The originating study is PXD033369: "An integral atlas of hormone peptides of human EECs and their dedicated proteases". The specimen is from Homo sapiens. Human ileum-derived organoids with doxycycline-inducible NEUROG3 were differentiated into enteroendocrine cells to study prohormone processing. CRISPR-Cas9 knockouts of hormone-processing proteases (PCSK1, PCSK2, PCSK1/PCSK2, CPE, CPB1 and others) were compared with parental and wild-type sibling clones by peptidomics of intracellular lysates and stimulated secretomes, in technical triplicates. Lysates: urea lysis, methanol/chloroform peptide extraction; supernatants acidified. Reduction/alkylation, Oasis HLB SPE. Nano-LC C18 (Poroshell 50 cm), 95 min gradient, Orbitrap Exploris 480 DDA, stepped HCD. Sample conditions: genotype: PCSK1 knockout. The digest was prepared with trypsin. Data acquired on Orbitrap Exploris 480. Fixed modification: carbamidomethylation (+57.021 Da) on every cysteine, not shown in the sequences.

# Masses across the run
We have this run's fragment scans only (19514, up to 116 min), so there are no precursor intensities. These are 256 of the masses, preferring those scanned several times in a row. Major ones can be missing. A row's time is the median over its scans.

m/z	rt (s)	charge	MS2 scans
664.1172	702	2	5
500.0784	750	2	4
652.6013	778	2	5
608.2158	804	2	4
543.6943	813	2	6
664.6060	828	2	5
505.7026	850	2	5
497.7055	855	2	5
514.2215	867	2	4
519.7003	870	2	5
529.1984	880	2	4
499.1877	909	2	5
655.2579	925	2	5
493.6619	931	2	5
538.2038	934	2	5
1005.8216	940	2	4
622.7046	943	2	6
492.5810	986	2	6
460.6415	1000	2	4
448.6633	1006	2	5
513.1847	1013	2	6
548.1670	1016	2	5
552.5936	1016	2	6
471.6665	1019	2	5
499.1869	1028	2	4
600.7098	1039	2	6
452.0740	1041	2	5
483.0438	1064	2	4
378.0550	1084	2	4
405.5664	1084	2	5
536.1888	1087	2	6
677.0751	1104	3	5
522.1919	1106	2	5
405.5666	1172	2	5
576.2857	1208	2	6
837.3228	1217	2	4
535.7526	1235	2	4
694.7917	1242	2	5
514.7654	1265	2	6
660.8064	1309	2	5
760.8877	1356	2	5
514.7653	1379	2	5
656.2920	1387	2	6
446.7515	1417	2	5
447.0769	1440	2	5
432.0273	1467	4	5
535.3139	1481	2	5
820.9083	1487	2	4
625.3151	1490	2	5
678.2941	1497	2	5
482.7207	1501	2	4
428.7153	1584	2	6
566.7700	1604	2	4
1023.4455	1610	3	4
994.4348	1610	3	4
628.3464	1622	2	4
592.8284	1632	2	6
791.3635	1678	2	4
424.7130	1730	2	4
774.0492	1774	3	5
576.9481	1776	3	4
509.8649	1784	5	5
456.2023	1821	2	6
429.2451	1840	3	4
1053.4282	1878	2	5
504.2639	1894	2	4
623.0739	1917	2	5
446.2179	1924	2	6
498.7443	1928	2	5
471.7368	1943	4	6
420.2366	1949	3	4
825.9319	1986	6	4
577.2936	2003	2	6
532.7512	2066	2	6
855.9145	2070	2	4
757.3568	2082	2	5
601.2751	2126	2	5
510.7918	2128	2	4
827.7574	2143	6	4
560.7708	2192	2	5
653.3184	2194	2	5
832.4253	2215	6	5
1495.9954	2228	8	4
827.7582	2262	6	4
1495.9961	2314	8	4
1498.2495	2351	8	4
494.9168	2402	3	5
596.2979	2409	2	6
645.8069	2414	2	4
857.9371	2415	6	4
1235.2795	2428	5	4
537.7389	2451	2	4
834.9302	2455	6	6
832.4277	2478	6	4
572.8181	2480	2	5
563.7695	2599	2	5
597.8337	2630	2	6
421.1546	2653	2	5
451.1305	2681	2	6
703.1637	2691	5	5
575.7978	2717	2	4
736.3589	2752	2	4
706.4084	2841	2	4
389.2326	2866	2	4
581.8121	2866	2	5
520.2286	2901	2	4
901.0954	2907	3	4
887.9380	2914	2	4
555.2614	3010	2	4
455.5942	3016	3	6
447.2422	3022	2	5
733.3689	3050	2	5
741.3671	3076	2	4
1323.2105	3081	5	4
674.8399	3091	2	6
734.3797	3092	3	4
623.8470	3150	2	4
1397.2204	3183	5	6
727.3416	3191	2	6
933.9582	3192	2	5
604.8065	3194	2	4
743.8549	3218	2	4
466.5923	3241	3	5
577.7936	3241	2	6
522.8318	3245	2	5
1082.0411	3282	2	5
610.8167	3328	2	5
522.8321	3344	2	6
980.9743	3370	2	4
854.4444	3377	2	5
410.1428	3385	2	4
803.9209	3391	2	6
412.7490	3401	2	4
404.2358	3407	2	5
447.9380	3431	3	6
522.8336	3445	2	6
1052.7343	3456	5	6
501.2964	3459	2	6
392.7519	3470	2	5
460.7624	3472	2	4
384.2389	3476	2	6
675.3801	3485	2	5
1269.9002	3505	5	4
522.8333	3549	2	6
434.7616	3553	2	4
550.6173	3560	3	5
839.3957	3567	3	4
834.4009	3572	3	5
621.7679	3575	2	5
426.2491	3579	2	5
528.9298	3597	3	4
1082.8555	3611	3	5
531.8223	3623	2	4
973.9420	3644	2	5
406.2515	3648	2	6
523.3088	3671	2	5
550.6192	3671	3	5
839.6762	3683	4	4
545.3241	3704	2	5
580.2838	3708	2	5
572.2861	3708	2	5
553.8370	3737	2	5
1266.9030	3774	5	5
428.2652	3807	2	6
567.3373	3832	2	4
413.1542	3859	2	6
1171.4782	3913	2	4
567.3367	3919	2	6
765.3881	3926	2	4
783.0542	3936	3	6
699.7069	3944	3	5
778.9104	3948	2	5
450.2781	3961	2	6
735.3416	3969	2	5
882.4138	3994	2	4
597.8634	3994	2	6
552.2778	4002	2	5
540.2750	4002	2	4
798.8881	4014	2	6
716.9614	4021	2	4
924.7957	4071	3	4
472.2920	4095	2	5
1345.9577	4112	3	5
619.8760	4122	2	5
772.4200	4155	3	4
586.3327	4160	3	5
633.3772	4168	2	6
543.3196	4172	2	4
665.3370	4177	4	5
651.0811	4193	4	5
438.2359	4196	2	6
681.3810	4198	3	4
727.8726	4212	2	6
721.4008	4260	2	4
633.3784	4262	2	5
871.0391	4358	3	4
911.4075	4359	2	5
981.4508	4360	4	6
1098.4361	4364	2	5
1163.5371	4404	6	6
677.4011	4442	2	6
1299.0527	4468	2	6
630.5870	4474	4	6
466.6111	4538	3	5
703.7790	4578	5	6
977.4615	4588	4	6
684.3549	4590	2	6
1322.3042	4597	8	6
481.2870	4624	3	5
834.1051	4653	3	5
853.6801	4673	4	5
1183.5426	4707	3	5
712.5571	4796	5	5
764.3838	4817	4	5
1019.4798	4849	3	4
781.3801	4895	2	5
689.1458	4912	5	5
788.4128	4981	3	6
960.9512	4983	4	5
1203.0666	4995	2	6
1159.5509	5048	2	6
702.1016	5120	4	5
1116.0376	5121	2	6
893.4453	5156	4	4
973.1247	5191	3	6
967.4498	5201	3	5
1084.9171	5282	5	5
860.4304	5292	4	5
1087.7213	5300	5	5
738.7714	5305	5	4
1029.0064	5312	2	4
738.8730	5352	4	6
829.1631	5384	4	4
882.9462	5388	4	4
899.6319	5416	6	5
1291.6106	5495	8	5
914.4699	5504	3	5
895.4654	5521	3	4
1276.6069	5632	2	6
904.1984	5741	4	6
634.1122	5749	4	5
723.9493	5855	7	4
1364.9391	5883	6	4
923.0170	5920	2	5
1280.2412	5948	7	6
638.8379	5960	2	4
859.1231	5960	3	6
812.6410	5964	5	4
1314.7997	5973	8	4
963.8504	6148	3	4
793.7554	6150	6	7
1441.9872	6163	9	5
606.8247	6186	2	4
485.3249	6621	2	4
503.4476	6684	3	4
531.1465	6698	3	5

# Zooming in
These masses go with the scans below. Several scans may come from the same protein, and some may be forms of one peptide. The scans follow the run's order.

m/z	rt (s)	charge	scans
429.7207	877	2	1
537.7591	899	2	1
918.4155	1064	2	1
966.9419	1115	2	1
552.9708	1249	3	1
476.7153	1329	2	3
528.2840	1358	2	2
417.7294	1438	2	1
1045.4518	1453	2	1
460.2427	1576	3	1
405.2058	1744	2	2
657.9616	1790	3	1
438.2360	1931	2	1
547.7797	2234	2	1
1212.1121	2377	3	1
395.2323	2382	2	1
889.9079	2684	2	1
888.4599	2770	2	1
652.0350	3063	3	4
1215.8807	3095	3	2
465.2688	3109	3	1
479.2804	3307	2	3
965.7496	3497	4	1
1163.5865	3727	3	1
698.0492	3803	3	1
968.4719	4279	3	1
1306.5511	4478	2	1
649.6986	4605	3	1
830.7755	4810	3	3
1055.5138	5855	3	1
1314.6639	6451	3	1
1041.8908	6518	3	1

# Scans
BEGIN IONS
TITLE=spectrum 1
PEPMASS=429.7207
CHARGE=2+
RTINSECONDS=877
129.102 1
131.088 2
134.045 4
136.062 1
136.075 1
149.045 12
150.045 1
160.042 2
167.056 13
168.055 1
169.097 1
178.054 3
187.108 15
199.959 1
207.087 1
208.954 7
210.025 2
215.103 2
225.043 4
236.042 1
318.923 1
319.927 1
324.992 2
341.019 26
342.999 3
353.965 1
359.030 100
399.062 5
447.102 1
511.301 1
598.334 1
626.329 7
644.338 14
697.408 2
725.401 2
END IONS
Identified fragments:
ion	m/z
y1 +D	134.045
y6	644.338
b2 +DV	215.103
b6	626.329
b7 +V	725.401
a2	187.108
a6	598.334
Top candidate: DVSRPAVD (confidence 35%)

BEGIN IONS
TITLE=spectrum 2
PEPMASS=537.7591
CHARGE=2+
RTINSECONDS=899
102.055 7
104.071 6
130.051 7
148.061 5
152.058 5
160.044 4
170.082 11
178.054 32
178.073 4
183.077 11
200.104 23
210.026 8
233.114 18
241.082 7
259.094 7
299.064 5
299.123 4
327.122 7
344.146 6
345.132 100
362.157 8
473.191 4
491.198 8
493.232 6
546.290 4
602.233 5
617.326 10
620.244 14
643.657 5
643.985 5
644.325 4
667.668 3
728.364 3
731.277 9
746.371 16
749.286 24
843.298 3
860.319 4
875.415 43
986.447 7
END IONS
Identified fragments:
ion	m/z
y1 +E	148.061
y4 +ERL	546.290
y5 +A	617.326
y6 +E	746.371
y7 +E	875.415
b2 +AQ	200.104
y1-H2O	130.051
y6-H2O	728.364
y8-NH3	986.447
y8-H2O 2+	493.232
b2-NH3	183.077
E immonium	102.055
Top candidate: AQEEAERLE (confidence 99%)

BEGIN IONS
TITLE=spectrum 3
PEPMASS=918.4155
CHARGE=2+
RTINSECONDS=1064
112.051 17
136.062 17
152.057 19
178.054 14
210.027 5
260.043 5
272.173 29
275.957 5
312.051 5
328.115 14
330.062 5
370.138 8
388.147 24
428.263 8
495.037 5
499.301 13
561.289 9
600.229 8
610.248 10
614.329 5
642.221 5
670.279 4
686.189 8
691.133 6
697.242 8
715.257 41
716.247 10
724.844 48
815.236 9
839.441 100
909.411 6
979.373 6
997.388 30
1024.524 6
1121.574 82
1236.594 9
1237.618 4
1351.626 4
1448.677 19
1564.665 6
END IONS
Identified fragments:
ion	m/z
y2 +PR	272.173
y4 +GV	428.263
y5 +A	499.301
y6 +D	614.329
y8 +PQ	839.441
y10 +GQ	1024.524
y11 +P	1121.574
y11 2+	561.289
y12 +D	1236.594
y13 +D	1351.626
y14 +P	1448.677
y14 2+	724.844
b5	388.147
b7 +PD	600.229
b8 +D	715.257
b11 +PGQ	997.388
b17	1564.665
b5-H2O	370.138
b8-H2O	697.242
b11-H2O	979.373
prec-H2O 2+	909.411
internal DPD	328.115
internal PDDPGQ	610.248
Top candidate: AGSGDPDDPGQPQDAGVPR (confidence 99%)

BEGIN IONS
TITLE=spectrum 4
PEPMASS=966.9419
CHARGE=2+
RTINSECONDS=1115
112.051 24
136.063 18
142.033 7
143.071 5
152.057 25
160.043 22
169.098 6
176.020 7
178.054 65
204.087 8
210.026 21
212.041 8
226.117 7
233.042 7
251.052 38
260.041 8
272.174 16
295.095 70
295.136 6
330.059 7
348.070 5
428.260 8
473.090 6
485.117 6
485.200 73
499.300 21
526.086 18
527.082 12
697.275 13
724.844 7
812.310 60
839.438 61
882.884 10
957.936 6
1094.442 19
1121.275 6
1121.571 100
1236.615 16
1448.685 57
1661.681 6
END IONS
Against scan 3, this peptide measures about 97.05 Da heavier. The peaks in common include that scan's y2, y4, y5, y8, y11, y12, y14 and y14 2+. Shifted by that mass: scan 3's b5 to 485.200 (b6 here), b7 to 697.275 (b8 here), b8 to 812.310 (b9 here), b11 to 1094.442 (b12 here).
Identified fragments:
ion	m/z
y2 +PR	272.174
y4 +GV	428.260
y5 +A	499.300
y8 +PQD	839.438
y11 +PGQ	1121.571
y12 +D	1236.615
y14 +PD	1448.685
y14 2+	724.844
y18 2+	882.884
b2 +PA	169.098
b3 +G	226.117
b6 +SGD	485.200
b8 +PD	697.275
b9 +D	812.310
b12 +PGQ	1094.442
b18	1661.681
b4-H2O	295.136
prec-H2O 2+	957.936
Top candidate: PAGSGDPDDPGQPQDAGVPR (confidence 90%)

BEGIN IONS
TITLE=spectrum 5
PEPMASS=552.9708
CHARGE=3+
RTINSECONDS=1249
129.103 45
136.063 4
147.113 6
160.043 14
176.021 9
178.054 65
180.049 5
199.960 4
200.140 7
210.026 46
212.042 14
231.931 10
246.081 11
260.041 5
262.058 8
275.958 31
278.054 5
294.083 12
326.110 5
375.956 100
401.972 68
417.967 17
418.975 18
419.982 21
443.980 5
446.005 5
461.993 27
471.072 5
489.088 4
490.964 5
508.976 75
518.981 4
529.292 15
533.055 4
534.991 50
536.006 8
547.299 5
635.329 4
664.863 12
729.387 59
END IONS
Identified fragments:
ion	m/z
y1 +K	147.113
y11 2+	664.863
y12 2+ +E	729.387
y13 3+ +K	529.292
b2 +AK	200.140
b11 2+	635.329
y1-H2O	129.103
prec-NH3 3+	547.299
Top candidate: AKEELERQAVDQIK (confidence 90%)

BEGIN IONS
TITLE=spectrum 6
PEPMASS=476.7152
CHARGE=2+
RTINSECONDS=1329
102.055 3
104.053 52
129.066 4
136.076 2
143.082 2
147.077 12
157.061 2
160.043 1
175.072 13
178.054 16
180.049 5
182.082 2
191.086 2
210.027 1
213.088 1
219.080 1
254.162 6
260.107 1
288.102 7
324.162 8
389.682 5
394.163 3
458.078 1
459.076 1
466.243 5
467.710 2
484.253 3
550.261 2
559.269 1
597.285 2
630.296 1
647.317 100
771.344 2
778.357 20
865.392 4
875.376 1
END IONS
Identified fragments:
ion	m/z
y1 +Y	182.082
y3 +PD	394.163
y4 +R	550.261
y5 +P	647.317
y5 2+	324.162
y6 +M	778.357
y6 2+	389.682
y7 +S	865.392
b2 +SS	175.072
b5 +MPR	559.269
b7 +PD	771.344
y5-NH3	630.296
b2-H2O	157.061
b3-H2O	288.102
a2	147.077
prec-H2O 2+	467.710
internal SM-CO	191.086
internal PD	213.088
internal SM	219.080
internal PR	254.162
internal PRPD	466.243
M immonium	104.053
Y immonium	136.076
Top candidate: SSMPRPDY (confidence 99%)

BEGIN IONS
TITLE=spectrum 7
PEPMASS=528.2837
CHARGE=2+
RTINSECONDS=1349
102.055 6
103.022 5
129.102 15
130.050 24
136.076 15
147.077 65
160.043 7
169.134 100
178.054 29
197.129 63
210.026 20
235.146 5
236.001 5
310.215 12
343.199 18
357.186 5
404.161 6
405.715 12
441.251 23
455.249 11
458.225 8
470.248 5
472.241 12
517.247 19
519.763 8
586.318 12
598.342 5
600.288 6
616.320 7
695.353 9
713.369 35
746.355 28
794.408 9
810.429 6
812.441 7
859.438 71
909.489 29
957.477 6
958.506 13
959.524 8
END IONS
Identified fragments: no ion series assigned
Top candidate: not identified

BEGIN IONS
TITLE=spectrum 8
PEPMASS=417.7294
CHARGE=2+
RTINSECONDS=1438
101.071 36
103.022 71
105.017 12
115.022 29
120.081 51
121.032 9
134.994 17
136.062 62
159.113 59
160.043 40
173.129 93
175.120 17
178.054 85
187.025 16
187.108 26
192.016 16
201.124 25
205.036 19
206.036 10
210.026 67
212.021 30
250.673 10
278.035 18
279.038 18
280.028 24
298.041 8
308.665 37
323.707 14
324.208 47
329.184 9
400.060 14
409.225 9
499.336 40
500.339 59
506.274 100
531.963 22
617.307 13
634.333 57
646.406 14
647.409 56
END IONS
Identified fragments:
ion	m/z
y1 +R	175.120
y3 +SF	409.225
y4 +P	506.274
y5 +Q	634.333
b2 +SI	201.124
b3 +Q	329.184
y5-NH3	617.307
y5-H2O 2+	308.665
a2	173.129
Q immonium	101.071
F immonium	120.081
Top candidate: SIQPSFR (confidence 90%)

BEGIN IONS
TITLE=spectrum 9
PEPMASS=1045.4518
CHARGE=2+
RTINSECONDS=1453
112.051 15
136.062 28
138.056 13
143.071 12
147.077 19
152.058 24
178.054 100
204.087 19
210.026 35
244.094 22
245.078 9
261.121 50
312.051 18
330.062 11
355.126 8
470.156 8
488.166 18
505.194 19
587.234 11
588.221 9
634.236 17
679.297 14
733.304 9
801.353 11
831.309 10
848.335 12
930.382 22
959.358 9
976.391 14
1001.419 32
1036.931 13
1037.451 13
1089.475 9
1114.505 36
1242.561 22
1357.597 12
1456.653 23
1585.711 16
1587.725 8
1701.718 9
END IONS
Identified fragments:
ion	m/z
y1 +Q	147.077
y2 +N	261.121
y4 +DE	505.194
y5 +E	634.236
y6 +V	733.304
y7 +D	848.335
y8 +Q	976.391
y9 +L	1089.475
b7	801.353
b8 +E	930.382
b9 +A	1001.419
b10 +L	1114.505
b11 +Q	1242.561
b12 +D	1357.597
b12 2+	679.297
b13 +V	1456.653
b14 +E	1585.711
y2-NH3	244.094
y4-NH3	488.166
y7-NH3	831.309
y8-NH3	959.358
prec-NH3 2+	1036.931
internal ED	245.078
Top candidate: DGEEQNKEALQDVEDENQ (confidence 98%)

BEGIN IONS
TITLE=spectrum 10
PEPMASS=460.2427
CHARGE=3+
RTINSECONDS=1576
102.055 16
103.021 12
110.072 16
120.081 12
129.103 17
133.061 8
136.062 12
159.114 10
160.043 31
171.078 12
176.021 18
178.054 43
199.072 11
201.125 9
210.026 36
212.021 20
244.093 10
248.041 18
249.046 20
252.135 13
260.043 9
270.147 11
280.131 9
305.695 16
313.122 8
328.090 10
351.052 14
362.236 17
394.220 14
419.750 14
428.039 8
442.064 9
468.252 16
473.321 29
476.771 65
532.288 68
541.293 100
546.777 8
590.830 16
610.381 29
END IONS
Identified fragments:
ion	m/z
y4	473.321
y5 +H	610.381
y5 2+	305.695
y6 2+ +I	362.236
y7 2+ +D	419.750
y8 2+ +N	476.771
y9 2+ +E	541.293
y10 2+ +V	590.830
y10 3+	394.220
b2 +[-17.0265]-QS	199.072
y1-H2O	129.103
y9-H2O 2+	532.288
b3-H2O	280.131
a2	171.078
a3	270.147
internal EN	244.093
E immonium	102.055
H immonium	110.072
Top candidate: [-17.0265]-QSVENDIHGLRK (confidence 99%)

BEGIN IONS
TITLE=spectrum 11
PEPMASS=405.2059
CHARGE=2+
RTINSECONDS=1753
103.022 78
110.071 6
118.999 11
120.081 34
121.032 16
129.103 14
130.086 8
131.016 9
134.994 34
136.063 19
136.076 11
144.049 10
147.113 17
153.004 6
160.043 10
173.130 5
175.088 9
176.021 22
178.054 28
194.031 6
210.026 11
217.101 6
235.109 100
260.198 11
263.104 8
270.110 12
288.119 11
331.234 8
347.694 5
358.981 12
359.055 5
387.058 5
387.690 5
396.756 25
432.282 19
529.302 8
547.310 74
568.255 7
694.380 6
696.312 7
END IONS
Identified fragments:
ion	m/z
y1 +K	147.113
y2 +L	260.198
y3 +A	331.234
y4 +T	432.282
y5 +D	547.310
y6 +F	694.380
y6 2+	347.694
b2 +DF	263.104
y1-H2O	129.103
y1-NH3	130.086
y5-H2O	529.302
a2	235.109
internal DTA-H2O	270.110
internal DTA	288.119
F immonium	120.081
Top candidate: DFDTALK (confidence 99%)

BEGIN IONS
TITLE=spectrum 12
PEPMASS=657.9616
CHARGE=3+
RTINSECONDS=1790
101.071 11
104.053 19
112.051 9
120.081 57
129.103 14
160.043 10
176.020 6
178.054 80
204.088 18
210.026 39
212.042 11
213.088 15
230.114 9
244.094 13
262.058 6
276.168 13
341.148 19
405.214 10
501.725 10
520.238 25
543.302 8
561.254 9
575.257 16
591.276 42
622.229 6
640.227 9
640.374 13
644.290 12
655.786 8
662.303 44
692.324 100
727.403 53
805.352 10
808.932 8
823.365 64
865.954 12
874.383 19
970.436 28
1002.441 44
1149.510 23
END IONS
Identified fragments:
ion	m/z
y2 +TR	276.168
y3 +E	405.214
y4 +D	520.238
y5 +A	591.276
y6 +T	692.324
y7 +M	823.365
y8 +F	970.436
y11 2+ +PDQ	655.786
b5	561.254
b6 +T	662.303
b8 +PD	874.383
b9 +Q	1002.441
b9 2+	501.725
b10 +F	1149.510
b10 2+	575.257
y7-H2O	805.352
b6-H2O	644.290
internal PD	213.088
internal DQ	244.094
internal PDQ	341.148
Q immonium	101.071
M immonium	104.053
F immonium	120.081
Top candidate: KESSETPDQFMTADETR (confidence 99%)

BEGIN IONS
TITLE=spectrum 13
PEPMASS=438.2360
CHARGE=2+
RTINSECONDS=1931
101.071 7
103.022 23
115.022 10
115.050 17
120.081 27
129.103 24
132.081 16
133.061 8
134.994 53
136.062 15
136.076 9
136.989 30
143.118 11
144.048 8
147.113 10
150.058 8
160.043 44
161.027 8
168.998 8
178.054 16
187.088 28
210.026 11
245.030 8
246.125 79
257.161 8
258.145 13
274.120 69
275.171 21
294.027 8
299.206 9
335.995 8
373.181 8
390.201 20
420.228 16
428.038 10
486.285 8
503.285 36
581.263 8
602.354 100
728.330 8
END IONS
Identified fragments:
ion	m/z
y1 +K	147.113
y2 +Q	275.171
y3 +D	390.201
y4 +I	503.285
y5 +V	602.354
b2 +SW	274.120
y1-H2O	129.103
y2-H2O	257.161
y2-NH3	258.145
a2	246.125
Q immonium	101.071
Top candidate: SWVIDQK (confidence 99%)

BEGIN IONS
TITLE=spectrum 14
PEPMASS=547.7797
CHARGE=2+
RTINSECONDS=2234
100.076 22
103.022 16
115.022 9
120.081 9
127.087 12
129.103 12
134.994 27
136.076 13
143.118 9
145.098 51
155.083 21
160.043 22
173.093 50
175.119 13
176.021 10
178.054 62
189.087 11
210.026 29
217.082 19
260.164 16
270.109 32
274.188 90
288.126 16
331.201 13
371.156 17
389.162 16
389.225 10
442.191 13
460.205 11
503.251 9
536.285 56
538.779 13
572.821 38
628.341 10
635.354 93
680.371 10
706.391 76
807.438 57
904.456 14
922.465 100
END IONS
Identified fragments:
ion	m/z
y1 +R	175.119
y2 +V	274.188
y4 +FD	536.285
y5 +V	635.354
y6 +A	706.391
y7 +T	807.438
y8 +D	922.465
b2 +AT	173.093
b5 +DTA	460.205
y8-H2O	904.456
y9-H2O 2+	503.251
b2-H2O	155.083
b3-H2O	270.109
b4-H2O	371.156
b5-H2O	442.191
a2	145.098
prec-H2O 2+	538.779
internal TD-CO	189.087
internal TD	217.082
F immonium	120.081
Top candidate: ATDTAVFDVR (confidence 99%)

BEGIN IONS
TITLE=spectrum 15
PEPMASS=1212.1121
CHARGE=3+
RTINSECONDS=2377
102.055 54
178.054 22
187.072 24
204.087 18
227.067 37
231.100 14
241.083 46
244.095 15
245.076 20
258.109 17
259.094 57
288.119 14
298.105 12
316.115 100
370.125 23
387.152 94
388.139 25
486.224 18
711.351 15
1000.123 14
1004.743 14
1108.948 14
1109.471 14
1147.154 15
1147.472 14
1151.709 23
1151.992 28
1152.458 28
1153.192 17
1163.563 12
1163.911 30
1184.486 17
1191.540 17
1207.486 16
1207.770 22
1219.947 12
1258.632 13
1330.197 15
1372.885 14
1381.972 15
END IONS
Identified fragments: no ion series assigned
Top candidate: unknown

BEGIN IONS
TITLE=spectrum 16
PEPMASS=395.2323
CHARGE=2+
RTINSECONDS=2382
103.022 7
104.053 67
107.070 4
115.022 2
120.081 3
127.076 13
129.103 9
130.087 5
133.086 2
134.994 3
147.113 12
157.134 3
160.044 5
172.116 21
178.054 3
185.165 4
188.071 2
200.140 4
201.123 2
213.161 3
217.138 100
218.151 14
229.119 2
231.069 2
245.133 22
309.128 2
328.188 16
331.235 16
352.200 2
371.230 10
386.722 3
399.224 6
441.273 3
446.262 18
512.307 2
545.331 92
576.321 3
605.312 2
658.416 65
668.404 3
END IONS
Identified fragments:
ion	m/z
y1 +K	147.113
y2 +A	218.151
y3 +L	331.235
y4 +D	446.262
y5 +V	545.331
y6 +L	658.416
b2 +ML	245.133
y1-H2O	129.103
y1-NH3	130.087
y2-H2O	200.140
y2-NH3	201.123
a2	217.138
prec-NH3 2+	386.722
internal LV-CO	185.165
internal LV	213.161
internal DL	229.119
internal LVD	328.188
internal VDLA	399.224
internal LVDL	441.273
M immonium	104.053
Top candidate: MLVDLAK (confidence 99%)

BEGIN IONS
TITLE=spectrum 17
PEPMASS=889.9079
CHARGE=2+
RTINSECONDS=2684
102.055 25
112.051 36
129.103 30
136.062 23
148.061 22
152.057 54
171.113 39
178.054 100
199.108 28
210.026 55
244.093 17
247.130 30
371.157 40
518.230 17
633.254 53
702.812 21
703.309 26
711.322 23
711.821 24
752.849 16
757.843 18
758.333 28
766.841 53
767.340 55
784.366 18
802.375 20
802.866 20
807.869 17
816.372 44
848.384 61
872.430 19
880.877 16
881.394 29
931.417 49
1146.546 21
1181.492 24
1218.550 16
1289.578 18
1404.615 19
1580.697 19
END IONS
Identified fragments:
ion	m/z
y1 +E	148.061
y2 +V	247.130
y8	931.417
y10 +SK	1146.546
y14	1580.697
b2 +PT	199.108
b4 +GD	371.157
b5 +F	518.230
b6 +D	633.254
b8 +SK	848.384
b11 +PSW	1218.550
b12 +A	1289.578
b13 +D	1404.615
b13 2+	702.812
b14 2+ +Q	766.841
b15 2+ +V	816.372
b14-NH3 2+	758.333
b15-NH3 2+	807.869
a2	171.113
prec-NH3 2+	881.394
internal DQ	244.093
E immonium	102.055
b13 2+ iso1	703.309
b14 2+ iso1	767.340
Top candidate: PTGDFDSKPSWADQVE (confidence 99%)

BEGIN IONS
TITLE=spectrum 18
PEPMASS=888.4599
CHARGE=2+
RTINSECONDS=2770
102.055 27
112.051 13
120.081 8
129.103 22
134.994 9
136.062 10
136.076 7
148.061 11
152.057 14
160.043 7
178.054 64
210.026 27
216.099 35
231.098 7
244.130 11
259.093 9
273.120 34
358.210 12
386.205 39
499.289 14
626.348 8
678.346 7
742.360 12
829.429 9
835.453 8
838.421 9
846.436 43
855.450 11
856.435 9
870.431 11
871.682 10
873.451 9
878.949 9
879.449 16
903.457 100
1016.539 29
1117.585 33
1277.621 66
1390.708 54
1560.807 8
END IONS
Identified fragments:
ion	m/z
y6	678.346
y8 +PA	846.436
y9 +G	903.457
y10 +I	1016.539
y11 +T	1117.585
y12 +C	1277.621
y13 +I	1390.708
y15 +GI	1560.807
b2 +NT	216.099
b3 +G	273.120
b4 +I	386.205
b5 +I	499.289
b8 +CTI	873.451
y1-H2O	102.055
y2-H2O	231.098
b7-H2O	742.360
b8-H2O	855.450
b8-NH3	856.435
a4	358.210
prec-H2O 2+	879.449
Top candidate: NTGIICTIGPASRSVET (confidence 99%)

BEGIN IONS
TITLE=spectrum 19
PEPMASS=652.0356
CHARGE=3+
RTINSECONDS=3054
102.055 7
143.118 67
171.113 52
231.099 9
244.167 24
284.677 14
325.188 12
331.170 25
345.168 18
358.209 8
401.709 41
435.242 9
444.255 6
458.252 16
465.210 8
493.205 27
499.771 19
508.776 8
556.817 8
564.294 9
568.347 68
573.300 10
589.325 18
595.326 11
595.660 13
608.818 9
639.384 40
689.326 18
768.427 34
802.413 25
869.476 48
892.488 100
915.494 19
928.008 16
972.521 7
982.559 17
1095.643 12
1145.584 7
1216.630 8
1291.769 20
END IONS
Identified fragments:
ion	m/z
y2 +PK	244.167
y3 +N	358.209
y5 +PL	568.347
y5 2+	284.677
y6 +A	639.384
y7 +E	768.427
y8 +T	869.476
y8 2+	435.242
y9 +L	982.559
y10 +L	1095.643
y12 +PV	1291.769
y16 2+	892.488
y16 3+	595.326
y17 2+ +A	928.008
b2 +VA	171.113
b9	972.521
a2	143.118
internal TE	231.099
internal PLN	325.188
internal PEEH	493.205
internal PEEHPV	689.326
E immonium	102.055
y16 3+ iso1	595.660
Top candidate: VAPEEHPVLLTEAPLNPK (confidence 99%)

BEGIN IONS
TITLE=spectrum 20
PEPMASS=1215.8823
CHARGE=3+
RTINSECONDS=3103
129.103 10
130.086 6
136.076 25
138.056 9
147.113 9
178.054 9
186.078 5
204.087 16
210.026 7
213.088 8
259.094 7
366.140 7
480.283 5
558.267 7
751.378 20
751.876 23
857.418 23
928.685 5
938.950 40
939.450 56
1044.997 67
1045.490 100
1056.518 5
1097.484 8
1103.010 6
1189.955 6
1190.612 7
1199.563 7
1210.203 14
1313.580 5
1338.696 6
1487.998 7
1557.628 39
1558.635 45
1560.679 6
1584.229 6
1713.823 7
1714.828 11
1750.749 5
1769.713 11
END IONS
Identified fragments:
ion	m/z
y1 +K	147.113
y4 +GYL	480.283
y12	1338.696
y13 2+ +Y	751.378
y15 +PD	1713.823
y15 2+	857.418
y16 2+ +Y	938.950
y18 2+ +PD	1044.997
b8	1097.484
b10 +SE	1313.580
b12 +ED	1557.628
b14 +PD	1769.713
y1-H2O	129.103
y1-NH3	130.086
prec-NH3 3+	1210.203
internal DP	213.088
internal EE	259.094
Y immonium	136.076
y13 2+ iso1	751.876
y16 2+ iso1	939.450
y18 2+ iso1	1045.490
b12 iso1	1558.635
y15 iso1	1714.828
Top candidate: [+42.0106]-SAYYRNNWSEEDPDYPDYSGSQNRTQGYLK (confidence 90%)

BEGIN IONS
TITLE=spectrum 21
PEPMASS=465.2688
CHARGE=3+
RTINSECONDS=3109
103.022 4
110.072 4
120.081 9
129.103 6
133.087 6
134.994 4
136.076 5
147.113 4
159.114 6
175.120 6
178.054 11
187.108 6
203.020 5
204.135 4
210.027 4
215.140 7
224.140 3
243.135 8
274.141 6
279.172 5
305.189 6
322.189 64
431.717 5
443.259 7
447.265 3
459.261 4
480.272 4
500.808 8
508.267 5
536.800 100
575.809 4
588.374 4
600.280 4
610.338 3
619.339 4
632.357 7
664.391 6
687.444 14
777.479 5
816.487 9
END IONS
Identified fragments:
ion	m/z
y1 +R	175.120
y2 +F	322.189
y4 +YD	600.280
b9 2+	536.800
b10 2+ +F	610.338
y9-NH3 2+	575.809
y10-NH3 2+	632.357
b6-NH3	664.391
b7-NH3	777.479
prec-H2O 3+	459.261
F immonium	120.081
Y immonium	136.076
Top candidate: [+42.0106]-ALRARALYDFR (confidence 85%)

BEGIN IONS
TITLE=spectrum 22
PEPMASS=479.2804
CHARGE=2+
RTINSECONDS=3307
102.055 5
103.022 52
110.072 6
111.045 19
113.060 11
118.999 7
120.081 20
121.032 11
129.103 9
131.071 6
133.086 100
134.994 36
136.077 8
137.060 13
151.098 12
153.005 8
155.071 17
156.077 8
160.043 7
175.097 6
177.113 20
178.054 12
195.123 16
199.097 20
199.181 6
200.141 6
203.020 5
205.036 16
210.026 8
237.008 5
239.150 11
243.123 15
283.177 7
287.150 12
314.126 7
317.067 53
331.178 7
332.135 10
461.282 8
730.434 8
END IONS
Identified fragments:
ion	m/z
y6	730.434
y1-H2O	129.103
a2	200.141
Top candidate: NLVWQLGK (confidence 45%)

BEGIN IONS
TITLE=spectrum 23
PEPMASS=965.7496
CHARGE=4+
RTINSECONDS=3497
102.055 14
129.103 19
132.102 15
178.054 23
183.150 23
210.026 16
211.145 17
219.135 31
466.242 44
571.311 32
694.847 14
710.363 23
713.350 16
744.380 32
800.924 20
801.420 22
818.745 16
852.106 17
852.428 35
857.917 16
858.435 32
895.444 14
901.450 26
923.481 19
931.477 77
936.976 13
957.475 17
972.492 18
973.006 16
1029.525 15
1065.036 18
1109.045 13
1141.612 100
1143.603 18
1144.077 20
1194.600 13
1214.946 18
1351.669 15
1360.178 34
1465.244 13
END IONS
Identified fragments:
ion	m/z
y1 +L	132.102
y2 +S	219.135
y8	931.477
y8 2+	466.242
y10 +PL	1141.612
y10 2+	571.311
b15 2+	694.847
b16 2+ +V	744.380
b17 2+ +L	800.924
b19 2+ +NS	901.450
b20 2+ +A	936.976
b21 2+ +A	972.492
b22 2+ +N	1029.525
b23 2+ +A	1065.036
b23 3+	710.363
b25 2+ +SA	1144.077
b26 2+ +T	1194.600
b29 2+ +TTE	1360.178
b31 2+ +PL	1465.244
y16-NH3 2+	857.917
b29-NH3 2+	1351.669
internal PL-CO	183.150
internal PL	211.145
internal PEKTQE	713.350
E immonium	102.055
b17 2+ iso1	801.420
Top candidate: SKVGGTKPAGGDFGEVLNSAANASATTTEPLPEKTQESL (confidence 90%)

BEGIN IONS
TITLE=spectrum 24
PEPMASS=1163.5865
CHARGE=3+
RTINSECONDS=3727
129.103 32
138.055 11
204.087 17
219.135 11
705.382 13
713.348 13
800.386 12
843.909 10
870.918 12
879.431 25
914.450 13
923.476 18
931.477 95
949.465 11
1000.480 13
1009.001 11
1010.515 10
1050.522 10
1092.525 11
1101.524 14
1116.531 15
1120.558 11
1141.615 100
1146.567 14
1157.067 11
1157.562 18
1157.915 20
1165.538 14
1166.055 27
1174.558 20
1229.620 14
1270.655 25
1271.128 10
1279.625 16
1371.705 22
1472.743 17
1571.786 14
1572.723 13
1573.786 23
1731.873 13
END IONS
Against scan 23, this peptide measures about 371.23 Da lighter. Shared peaks include scan 23's y2, y8 and y10. Shifted by that mass, divided by the ion's charge: scan 23's b22 2+ to 843.909 (b18 2+ here), b23 2+ to 879.431 (b19 2+ here), b26 2+ to 1009.001 (b22 2+ here), b29 2+ to 1174.558 (b25 2+ here), b31 2+ to 1279.625 (b27 2+ here).
Identified fragments:
ion	m/z
y2 +SL	219.135
y6	705.382
y8 +PE	931.477
y10 +PL	1141.615
y11 +E	1270.655
y12 +T	1371.705
y13 +T	1472.743
y14 +T	1573.786
y16 +SA	1731.873
b12	1116.531
b13 +L	1229.620
b18 2+	843.909
b19 2+ +A	879.431
b22 2+ +SAT	1009.001
b25 2+ +TTE	1174.558
b27 2+ +PL	1279.625
y8-NH3	914.450
b19-NH3 2+	870.918
b21-H2O 2+	949.465
b22-NH3 2+	1000.480
b24-NH3 2+	1101.524
b25-NH3 2+	1166.055
b27-NH3 2+	1271.128
prec-H2O 3+	1157.562
prec-NH3 3+	1157.915
internal PEKTQE	713.348
Top candidate: GTKPAGGDFGEVLNSAANASATTTEPLPEKTQESL (confidence 90%)

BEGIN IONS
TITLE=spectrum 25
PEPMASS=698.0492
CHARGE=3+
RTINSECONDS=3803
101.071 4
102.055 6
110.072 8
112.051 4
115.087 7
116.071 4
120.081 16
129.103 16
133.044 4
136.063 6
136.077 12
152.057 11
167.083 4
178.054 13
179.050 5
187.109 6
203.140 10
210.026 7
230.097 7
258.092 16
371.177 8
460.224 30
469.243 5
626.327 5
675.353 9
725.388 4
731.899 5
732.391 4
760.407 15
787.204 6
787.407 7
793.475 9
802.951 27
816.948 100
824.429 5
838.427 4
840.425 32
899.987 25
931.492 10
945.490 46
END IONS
Identified fragments:
ion	m/z
y2 +LA	203.140
y4 +PC	460.224
b6	626.327
b8 +VD	840.425
b9 2+ +P	469.243
b13 2+	675.353
b14 2+ +L	731.899
b15 2+ +G	760.407
b16 2+ +L	816.948
b18 2+ +PC	945.490
a2	187.109
internal PC-CO	230.097
internal PC	258.092
internal LPC	371.177
C(cam) immonium	133.044
Top candidate: DVSRPAVDPAANRLGLPCLA (confidence 90%)

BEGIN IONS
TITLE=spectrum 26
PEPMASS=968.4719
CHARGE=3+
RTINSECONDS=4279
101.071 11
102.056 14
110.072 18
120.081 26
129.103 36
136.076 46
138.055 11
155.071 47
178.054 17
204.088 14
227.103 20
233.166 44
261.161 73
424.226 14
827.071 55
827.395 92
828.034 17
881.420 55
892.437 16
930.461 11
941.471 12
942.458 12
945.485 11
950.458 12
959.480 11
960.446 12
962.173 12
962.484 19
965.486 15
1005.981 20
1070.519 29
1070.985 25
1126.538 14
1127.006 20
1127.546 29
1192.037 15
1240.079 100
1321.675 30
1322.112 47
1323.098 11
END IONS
Identified fragments:
ion	m/z
y20 2+	1005.981
y24 2+	1240.079
y25 3+ +Y	881.420
b2 +IF	261.161
b3 +Y	424.226
b7	892.437
y1-H2O	129.103
a2	233.166
Q immonium	101.071
E immonium	102.056
F immonium	120.081
Y immonium	136.076
Top candidate: IFYPEIEEVQALDDTERGSGGFGSTGK picked at isotope +1 (confidence 35%); or IFYPEIEEVQ[+0.9840]ALDDTERGSGGFGSTGK (confidence 15%)

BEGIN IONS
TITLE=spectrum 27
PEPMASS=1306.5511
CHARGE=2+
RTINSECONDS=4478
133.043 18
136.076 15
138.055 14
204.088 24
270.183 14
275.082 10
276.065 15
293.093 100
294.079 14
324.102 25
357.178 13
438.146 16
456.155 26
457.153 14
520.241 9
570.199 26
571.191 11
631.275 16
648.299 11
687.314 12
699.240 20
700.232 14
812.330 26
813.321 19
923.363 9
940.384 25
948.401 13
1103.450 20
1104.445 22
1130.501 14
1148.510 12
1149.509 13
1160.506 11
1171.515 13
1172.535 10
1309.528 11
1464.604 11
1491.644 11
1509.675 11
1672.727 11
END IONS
Identified fragments: no ion series assigned
Top candidate: no confident match

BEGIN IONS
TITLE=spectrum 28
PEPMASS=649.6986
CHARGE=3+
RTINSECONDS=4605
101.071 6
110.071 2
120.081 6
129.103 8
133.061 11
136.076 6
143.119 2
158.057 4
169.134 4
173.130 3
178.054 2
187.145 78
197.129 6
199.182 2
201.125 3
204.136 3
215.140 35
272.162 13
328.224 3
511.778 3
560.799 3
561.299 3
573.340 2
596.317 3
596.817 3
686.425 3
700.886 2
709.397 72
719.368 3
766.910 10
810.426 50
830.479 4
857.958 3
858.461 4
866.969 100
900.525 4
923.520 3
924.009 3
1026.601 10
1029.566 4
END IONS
Identified fragments:
ion	m/z
y7	900.525
y11 2+	709.397
y12 2+ +D	766.910
y13 2+ +S	810.426
y14 2+ +L	866.969
b2 +TL	215.140
b3 +L	328.224
y11-NH3 2+	700.886
y14-H2O 2+	857.958
y14-NH3 2+	858.461
b2-H2O	197.129
a2	187.145
internal LS-CO	173.130
internal LS	201.125
Q immonium	101.071
Y immonium	136.076
Top candidate: TLLSDPTYRELIEQLR (confidence 90%)

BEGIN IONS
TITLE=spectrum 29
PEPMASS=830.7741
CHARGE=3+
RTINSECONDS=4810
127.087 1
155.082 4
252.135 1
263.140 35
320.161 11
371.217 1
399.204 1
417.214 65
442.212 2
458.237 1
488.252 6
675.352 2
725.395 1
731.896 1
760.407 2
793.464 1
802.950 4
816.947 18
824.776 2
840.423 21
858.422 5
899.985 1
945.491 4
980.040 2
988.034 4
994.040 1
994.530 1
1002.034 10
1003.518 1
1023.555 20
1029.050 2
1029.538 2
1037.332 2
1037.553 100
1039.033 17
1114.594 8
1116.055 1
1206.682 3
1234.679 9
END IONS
Compared with scan 25, this peptide measures about 398.17 Da heavier. Shared peaks include that scan's b8, b13 2+, b14 2+, b15 2+, b16 2+ and b18 2+.
Identified fragments:
ion	m/z
y2 +PF	263.140
y3 +G	320.161
y4 +P	417.214
y5 +A	488.252
y8 +PCL	858.422
b4	458.237
b7 +PAV	725.395
b8 +D	840.423
b13 2+	675.352
b14 2+ +L	731.896
b15 2+ +G	760.407
b16 2+ +L	816.947
b18 2+ +PC	945.491
b19 2+ +L	1002.034
b20 2+ +A	1037.553
b22 2+ +PG	1114.594
y4-H2O	399.204
internal PG-CO	127.087
internal PG	155.082
internal PGP	252.135
internal PCLA	442.212
Top candidate: DVSRPAVDPAANRLGLPCLAPGPF (confidence 99%)

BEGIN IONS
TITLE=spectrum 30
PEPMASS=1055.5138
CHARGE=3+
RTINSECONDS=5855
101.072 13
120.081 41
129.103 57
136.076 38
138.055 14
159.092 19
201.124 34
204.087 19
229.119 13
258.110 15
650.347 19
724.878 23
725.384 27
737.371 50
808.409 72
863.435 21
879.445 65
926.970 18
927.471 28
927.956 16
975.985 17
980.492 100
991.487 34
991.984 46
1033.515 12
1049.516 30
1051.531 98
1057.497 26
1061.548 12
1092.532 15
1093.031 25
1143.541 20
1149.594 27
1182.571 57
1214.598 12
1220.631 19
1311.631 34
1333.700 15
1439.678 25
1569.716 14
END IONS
Identified fragments:
ion	m/z
y6	650.347
y7 +S	737.371
y8 +A	808.409
y9 +A	879.445
y10 +T	980.492
y11 +A	1051.531
y12 +M	1182.571
y13 +E	1311.631
y14 +Q	1439.678
y20 2+	1057.497
b2 +DI	229.119
b9	1149.594
b10 +A	1220.631
b12 2+ +LD	724.878
b15 2+ +FEQ	926.970
b16 2+ +E	991.487
b18 2+ +MA	1092.532
y1-H2O	129.103
b8-NH3	1033.515
a2	201.124
prec-NH3 3+	1049.516
internal EQ	258.110
Q immonium	101.072
F immonium	120.081
Y immonium	136.076
b12 2+ iso1	725.384
b15 2+ iso1	927.471
b16 2+ iso1	991.984
b18 2+ iso1	1093.031
Top candidate: DIKEKLCYVALDFEQEMATAASSSSLEK picked at isotope +1 (confidence 25%); or DIKEKLCYVALDFEQ[+0.9840]EMATAASSSSLEK (confidence 20%)

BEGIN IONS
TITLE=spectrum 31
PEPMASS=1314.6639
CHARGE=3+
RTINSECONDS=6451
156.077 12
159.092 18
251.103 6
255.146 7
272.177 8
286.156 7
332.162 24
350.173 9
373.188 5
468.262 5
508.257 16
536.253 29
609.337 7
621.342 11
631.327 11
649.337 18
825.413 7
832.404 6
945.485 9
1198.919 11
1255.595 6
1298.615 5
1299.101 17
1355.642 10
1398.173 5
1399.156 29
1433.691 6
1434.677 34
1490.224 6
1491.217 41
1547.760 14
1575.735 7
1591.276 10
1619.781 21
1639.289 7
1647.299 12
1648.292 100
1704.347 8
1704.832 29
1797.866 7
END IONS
Identified fragments:
ion	m/z
y1 +H	156.077
y2 +V	255.146
y6	609.337
y24 2+	1398.173
y25 2+ +A	1433.691
y26 2+ +L	1490.224
b2 +YS	251.103
b3 +V	350.173
b4 +W	536.253
b5 +I	649.337
b3-H2O	332.162
b5-H2O	631.327
b8-H2O	832.404
b9-H2O	945.485
a4	508.257
a5	621.342
internal SVW	373.188
W immonium	159.092
Top candidate: YSVWIGGSILASLSTFQQMWITKQEYDEAGPSIVH (confidence 90%)

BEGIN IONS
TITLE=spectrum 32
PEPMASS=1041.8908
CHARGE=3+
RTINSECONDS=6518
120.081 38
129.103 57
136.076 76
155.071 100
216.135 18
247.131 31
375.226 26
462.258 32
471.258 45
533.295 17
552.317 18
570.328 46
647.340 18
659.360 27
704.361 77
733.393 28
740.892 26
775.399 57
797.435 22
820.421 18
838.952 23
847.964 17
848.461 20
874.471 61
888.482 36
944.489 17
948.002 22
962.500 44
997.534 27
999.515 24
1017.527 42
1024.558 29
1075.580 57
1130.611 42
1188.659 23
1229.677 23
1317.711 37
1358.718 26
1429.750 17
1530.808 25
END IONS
Identified fragments:
ion	m/z
y2 +DL	247.131
y3 +K	375.226
y4 +S	462.258
y5 +A	533.295
y6 +N	647.340
y7 +G	704.361
y8 +A	775.399
y9 +L	888.482
y10 +E	1017.527
y11 +L	1130.611
y12 +V	1229.677
y13 +E	1358.718
y14 +A	1429.750
y15 +T	1530.808
b6	471.258
b7 +V	570.328
b8 +Y	733.393
b9 +S	820.421
b11 +AA	962.500
b12 +I	1075.580
b13 +L	1188.659
b14 +E	1317.711
y10-H2O	999.515
b7-H2O	552.317
b11-H2O	944.489
a2	129.103
internal SK	216.135
Y immonium	136.076
Top candidate: VGATAAVYSAAILEYLTAEVLELAGNASKDL (confidence 99%)

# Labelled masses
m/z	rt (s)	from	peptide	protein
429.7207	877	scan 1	DVSRPAVD (only a guess)	NPW, if the peptide is right
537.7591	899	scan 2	AQEEAERLE	EZR
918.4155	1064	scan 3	AGSGDPDDPGQPQDAGVPR	RARRES1
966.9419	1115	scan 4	PAGSGDPDDPGQPQDAGVPR	RARRES1
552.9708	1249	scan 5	AKEELERQAVDQIK	EZR
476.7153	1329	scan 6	SSMPRPDY	MUC13
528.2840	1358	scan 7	no label	-
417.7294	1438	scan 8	SIQPSFR	TMC5
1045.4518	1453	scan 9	DGEEQNKEALQDVEDENQ	YWHAE
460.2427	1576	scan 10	[-17.0265]-QSVENDIHGLRK	KRT18 (or a close relative)
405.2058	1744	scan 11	DFDTALK	STIP1
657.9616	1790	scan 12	KESSETPDQFMTADETR	CD44
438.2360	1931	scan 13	SWVIDQK	OLA1
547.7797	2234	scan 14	ATDTAVFDVR	MVB12A
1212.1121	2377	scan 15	no label	-
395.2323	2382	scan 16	MLVDLAK	GPI
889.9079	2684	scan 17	PTGDFDSKPSWADQVE	EIF3G
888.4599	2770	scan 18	NTGIICTIGPASRSVET	PKM
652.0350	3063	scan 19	VAPEEHPVLLTEAPLNPK	ACTG1 (or a close relative)
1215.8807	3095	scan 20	[+42.0106]-SAYYRNNWSEEDPDYPDYSGSQNRTQGYLK	TMC5
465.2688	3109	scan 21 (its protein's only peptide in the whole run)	[+42.0106]-ALRARALYDFR	SNX18 (rests on one peptide)
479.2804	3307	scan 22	NLVWQLGK (only a guess)	HSPH1, if the peptide is right
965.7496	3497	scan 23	SKVGGTKPAGGDFGEVLNSAANASATTTEPLPEKTQESL	TPD52
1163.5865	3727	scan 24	GTKPAGGDFGEVLNSAANASATTTEPLPEKTQESL	TPD52
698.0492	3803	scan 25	DVSRPAVDPAANRLGLPCLA	NPW
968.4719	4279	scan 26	IFYPEIEEVQALDDTERGSGGFGSTGK picked at isotope +1 (only a guess)	DUT, if the peptide is right
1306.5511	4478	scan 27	no label	-
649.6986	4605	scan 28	TLLSDPTYRELIEQLR	STIP1
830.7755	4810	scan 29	DVSRPAVDPAANRLGLPCLAPGPF	NPW
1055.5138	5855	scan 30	DIKEKLCYVALDFEQEMATAASSSSLEK picked at isotope +1 (only a guess)	ACTG1 (or a close relative), if the peptide is right
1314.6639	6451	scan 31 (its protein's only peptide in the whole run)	YSVWIGGSILASLSTFQQMWITKQEYDEAGPSIVH	ACTA1 (rests on one peptide)
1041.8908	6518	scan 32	VGATAAVYSAAILEYLTAEVLELAGNASKDL	H2AZ1 (or a close relative)

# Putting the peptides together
- Scans 2 and 5: 2 peptides of Ezrin (EZR, P15311). These scans cover residues 382-390 and 399-412 of its 586 residues.
- Scans 3 and 4: 2 peptides of Retinoic acid receptor responder protein 1 (RARRES1, P49788). These scans cover residues 37-56 of its 294 residues.
- Scans 8 and 20: 2 peptides of Transmembrane channel-like protein 5 (TMC5, Q6UXY8). These scans cover residues 2-31 and 270-276 of its 1006 residues.
- Scans 11 and 28: 2 peptides of Stress-induced-phosphoprotein 1 (STIP1, P31948). These scans cover residues 145-160 and 240-246 of its 543 residues.
- Scans 23 and 24: 2 peptides of Tumor protein D52 (TPD52, P55327). These scans cover residues 186-224 of its 224 residues.
- Scans 25 and 29: 2 peptides of Neuropeptide W (NPW, Q8N729). These scans cover residues 142-165 of its 165 residues. Scan 1 may belong here too.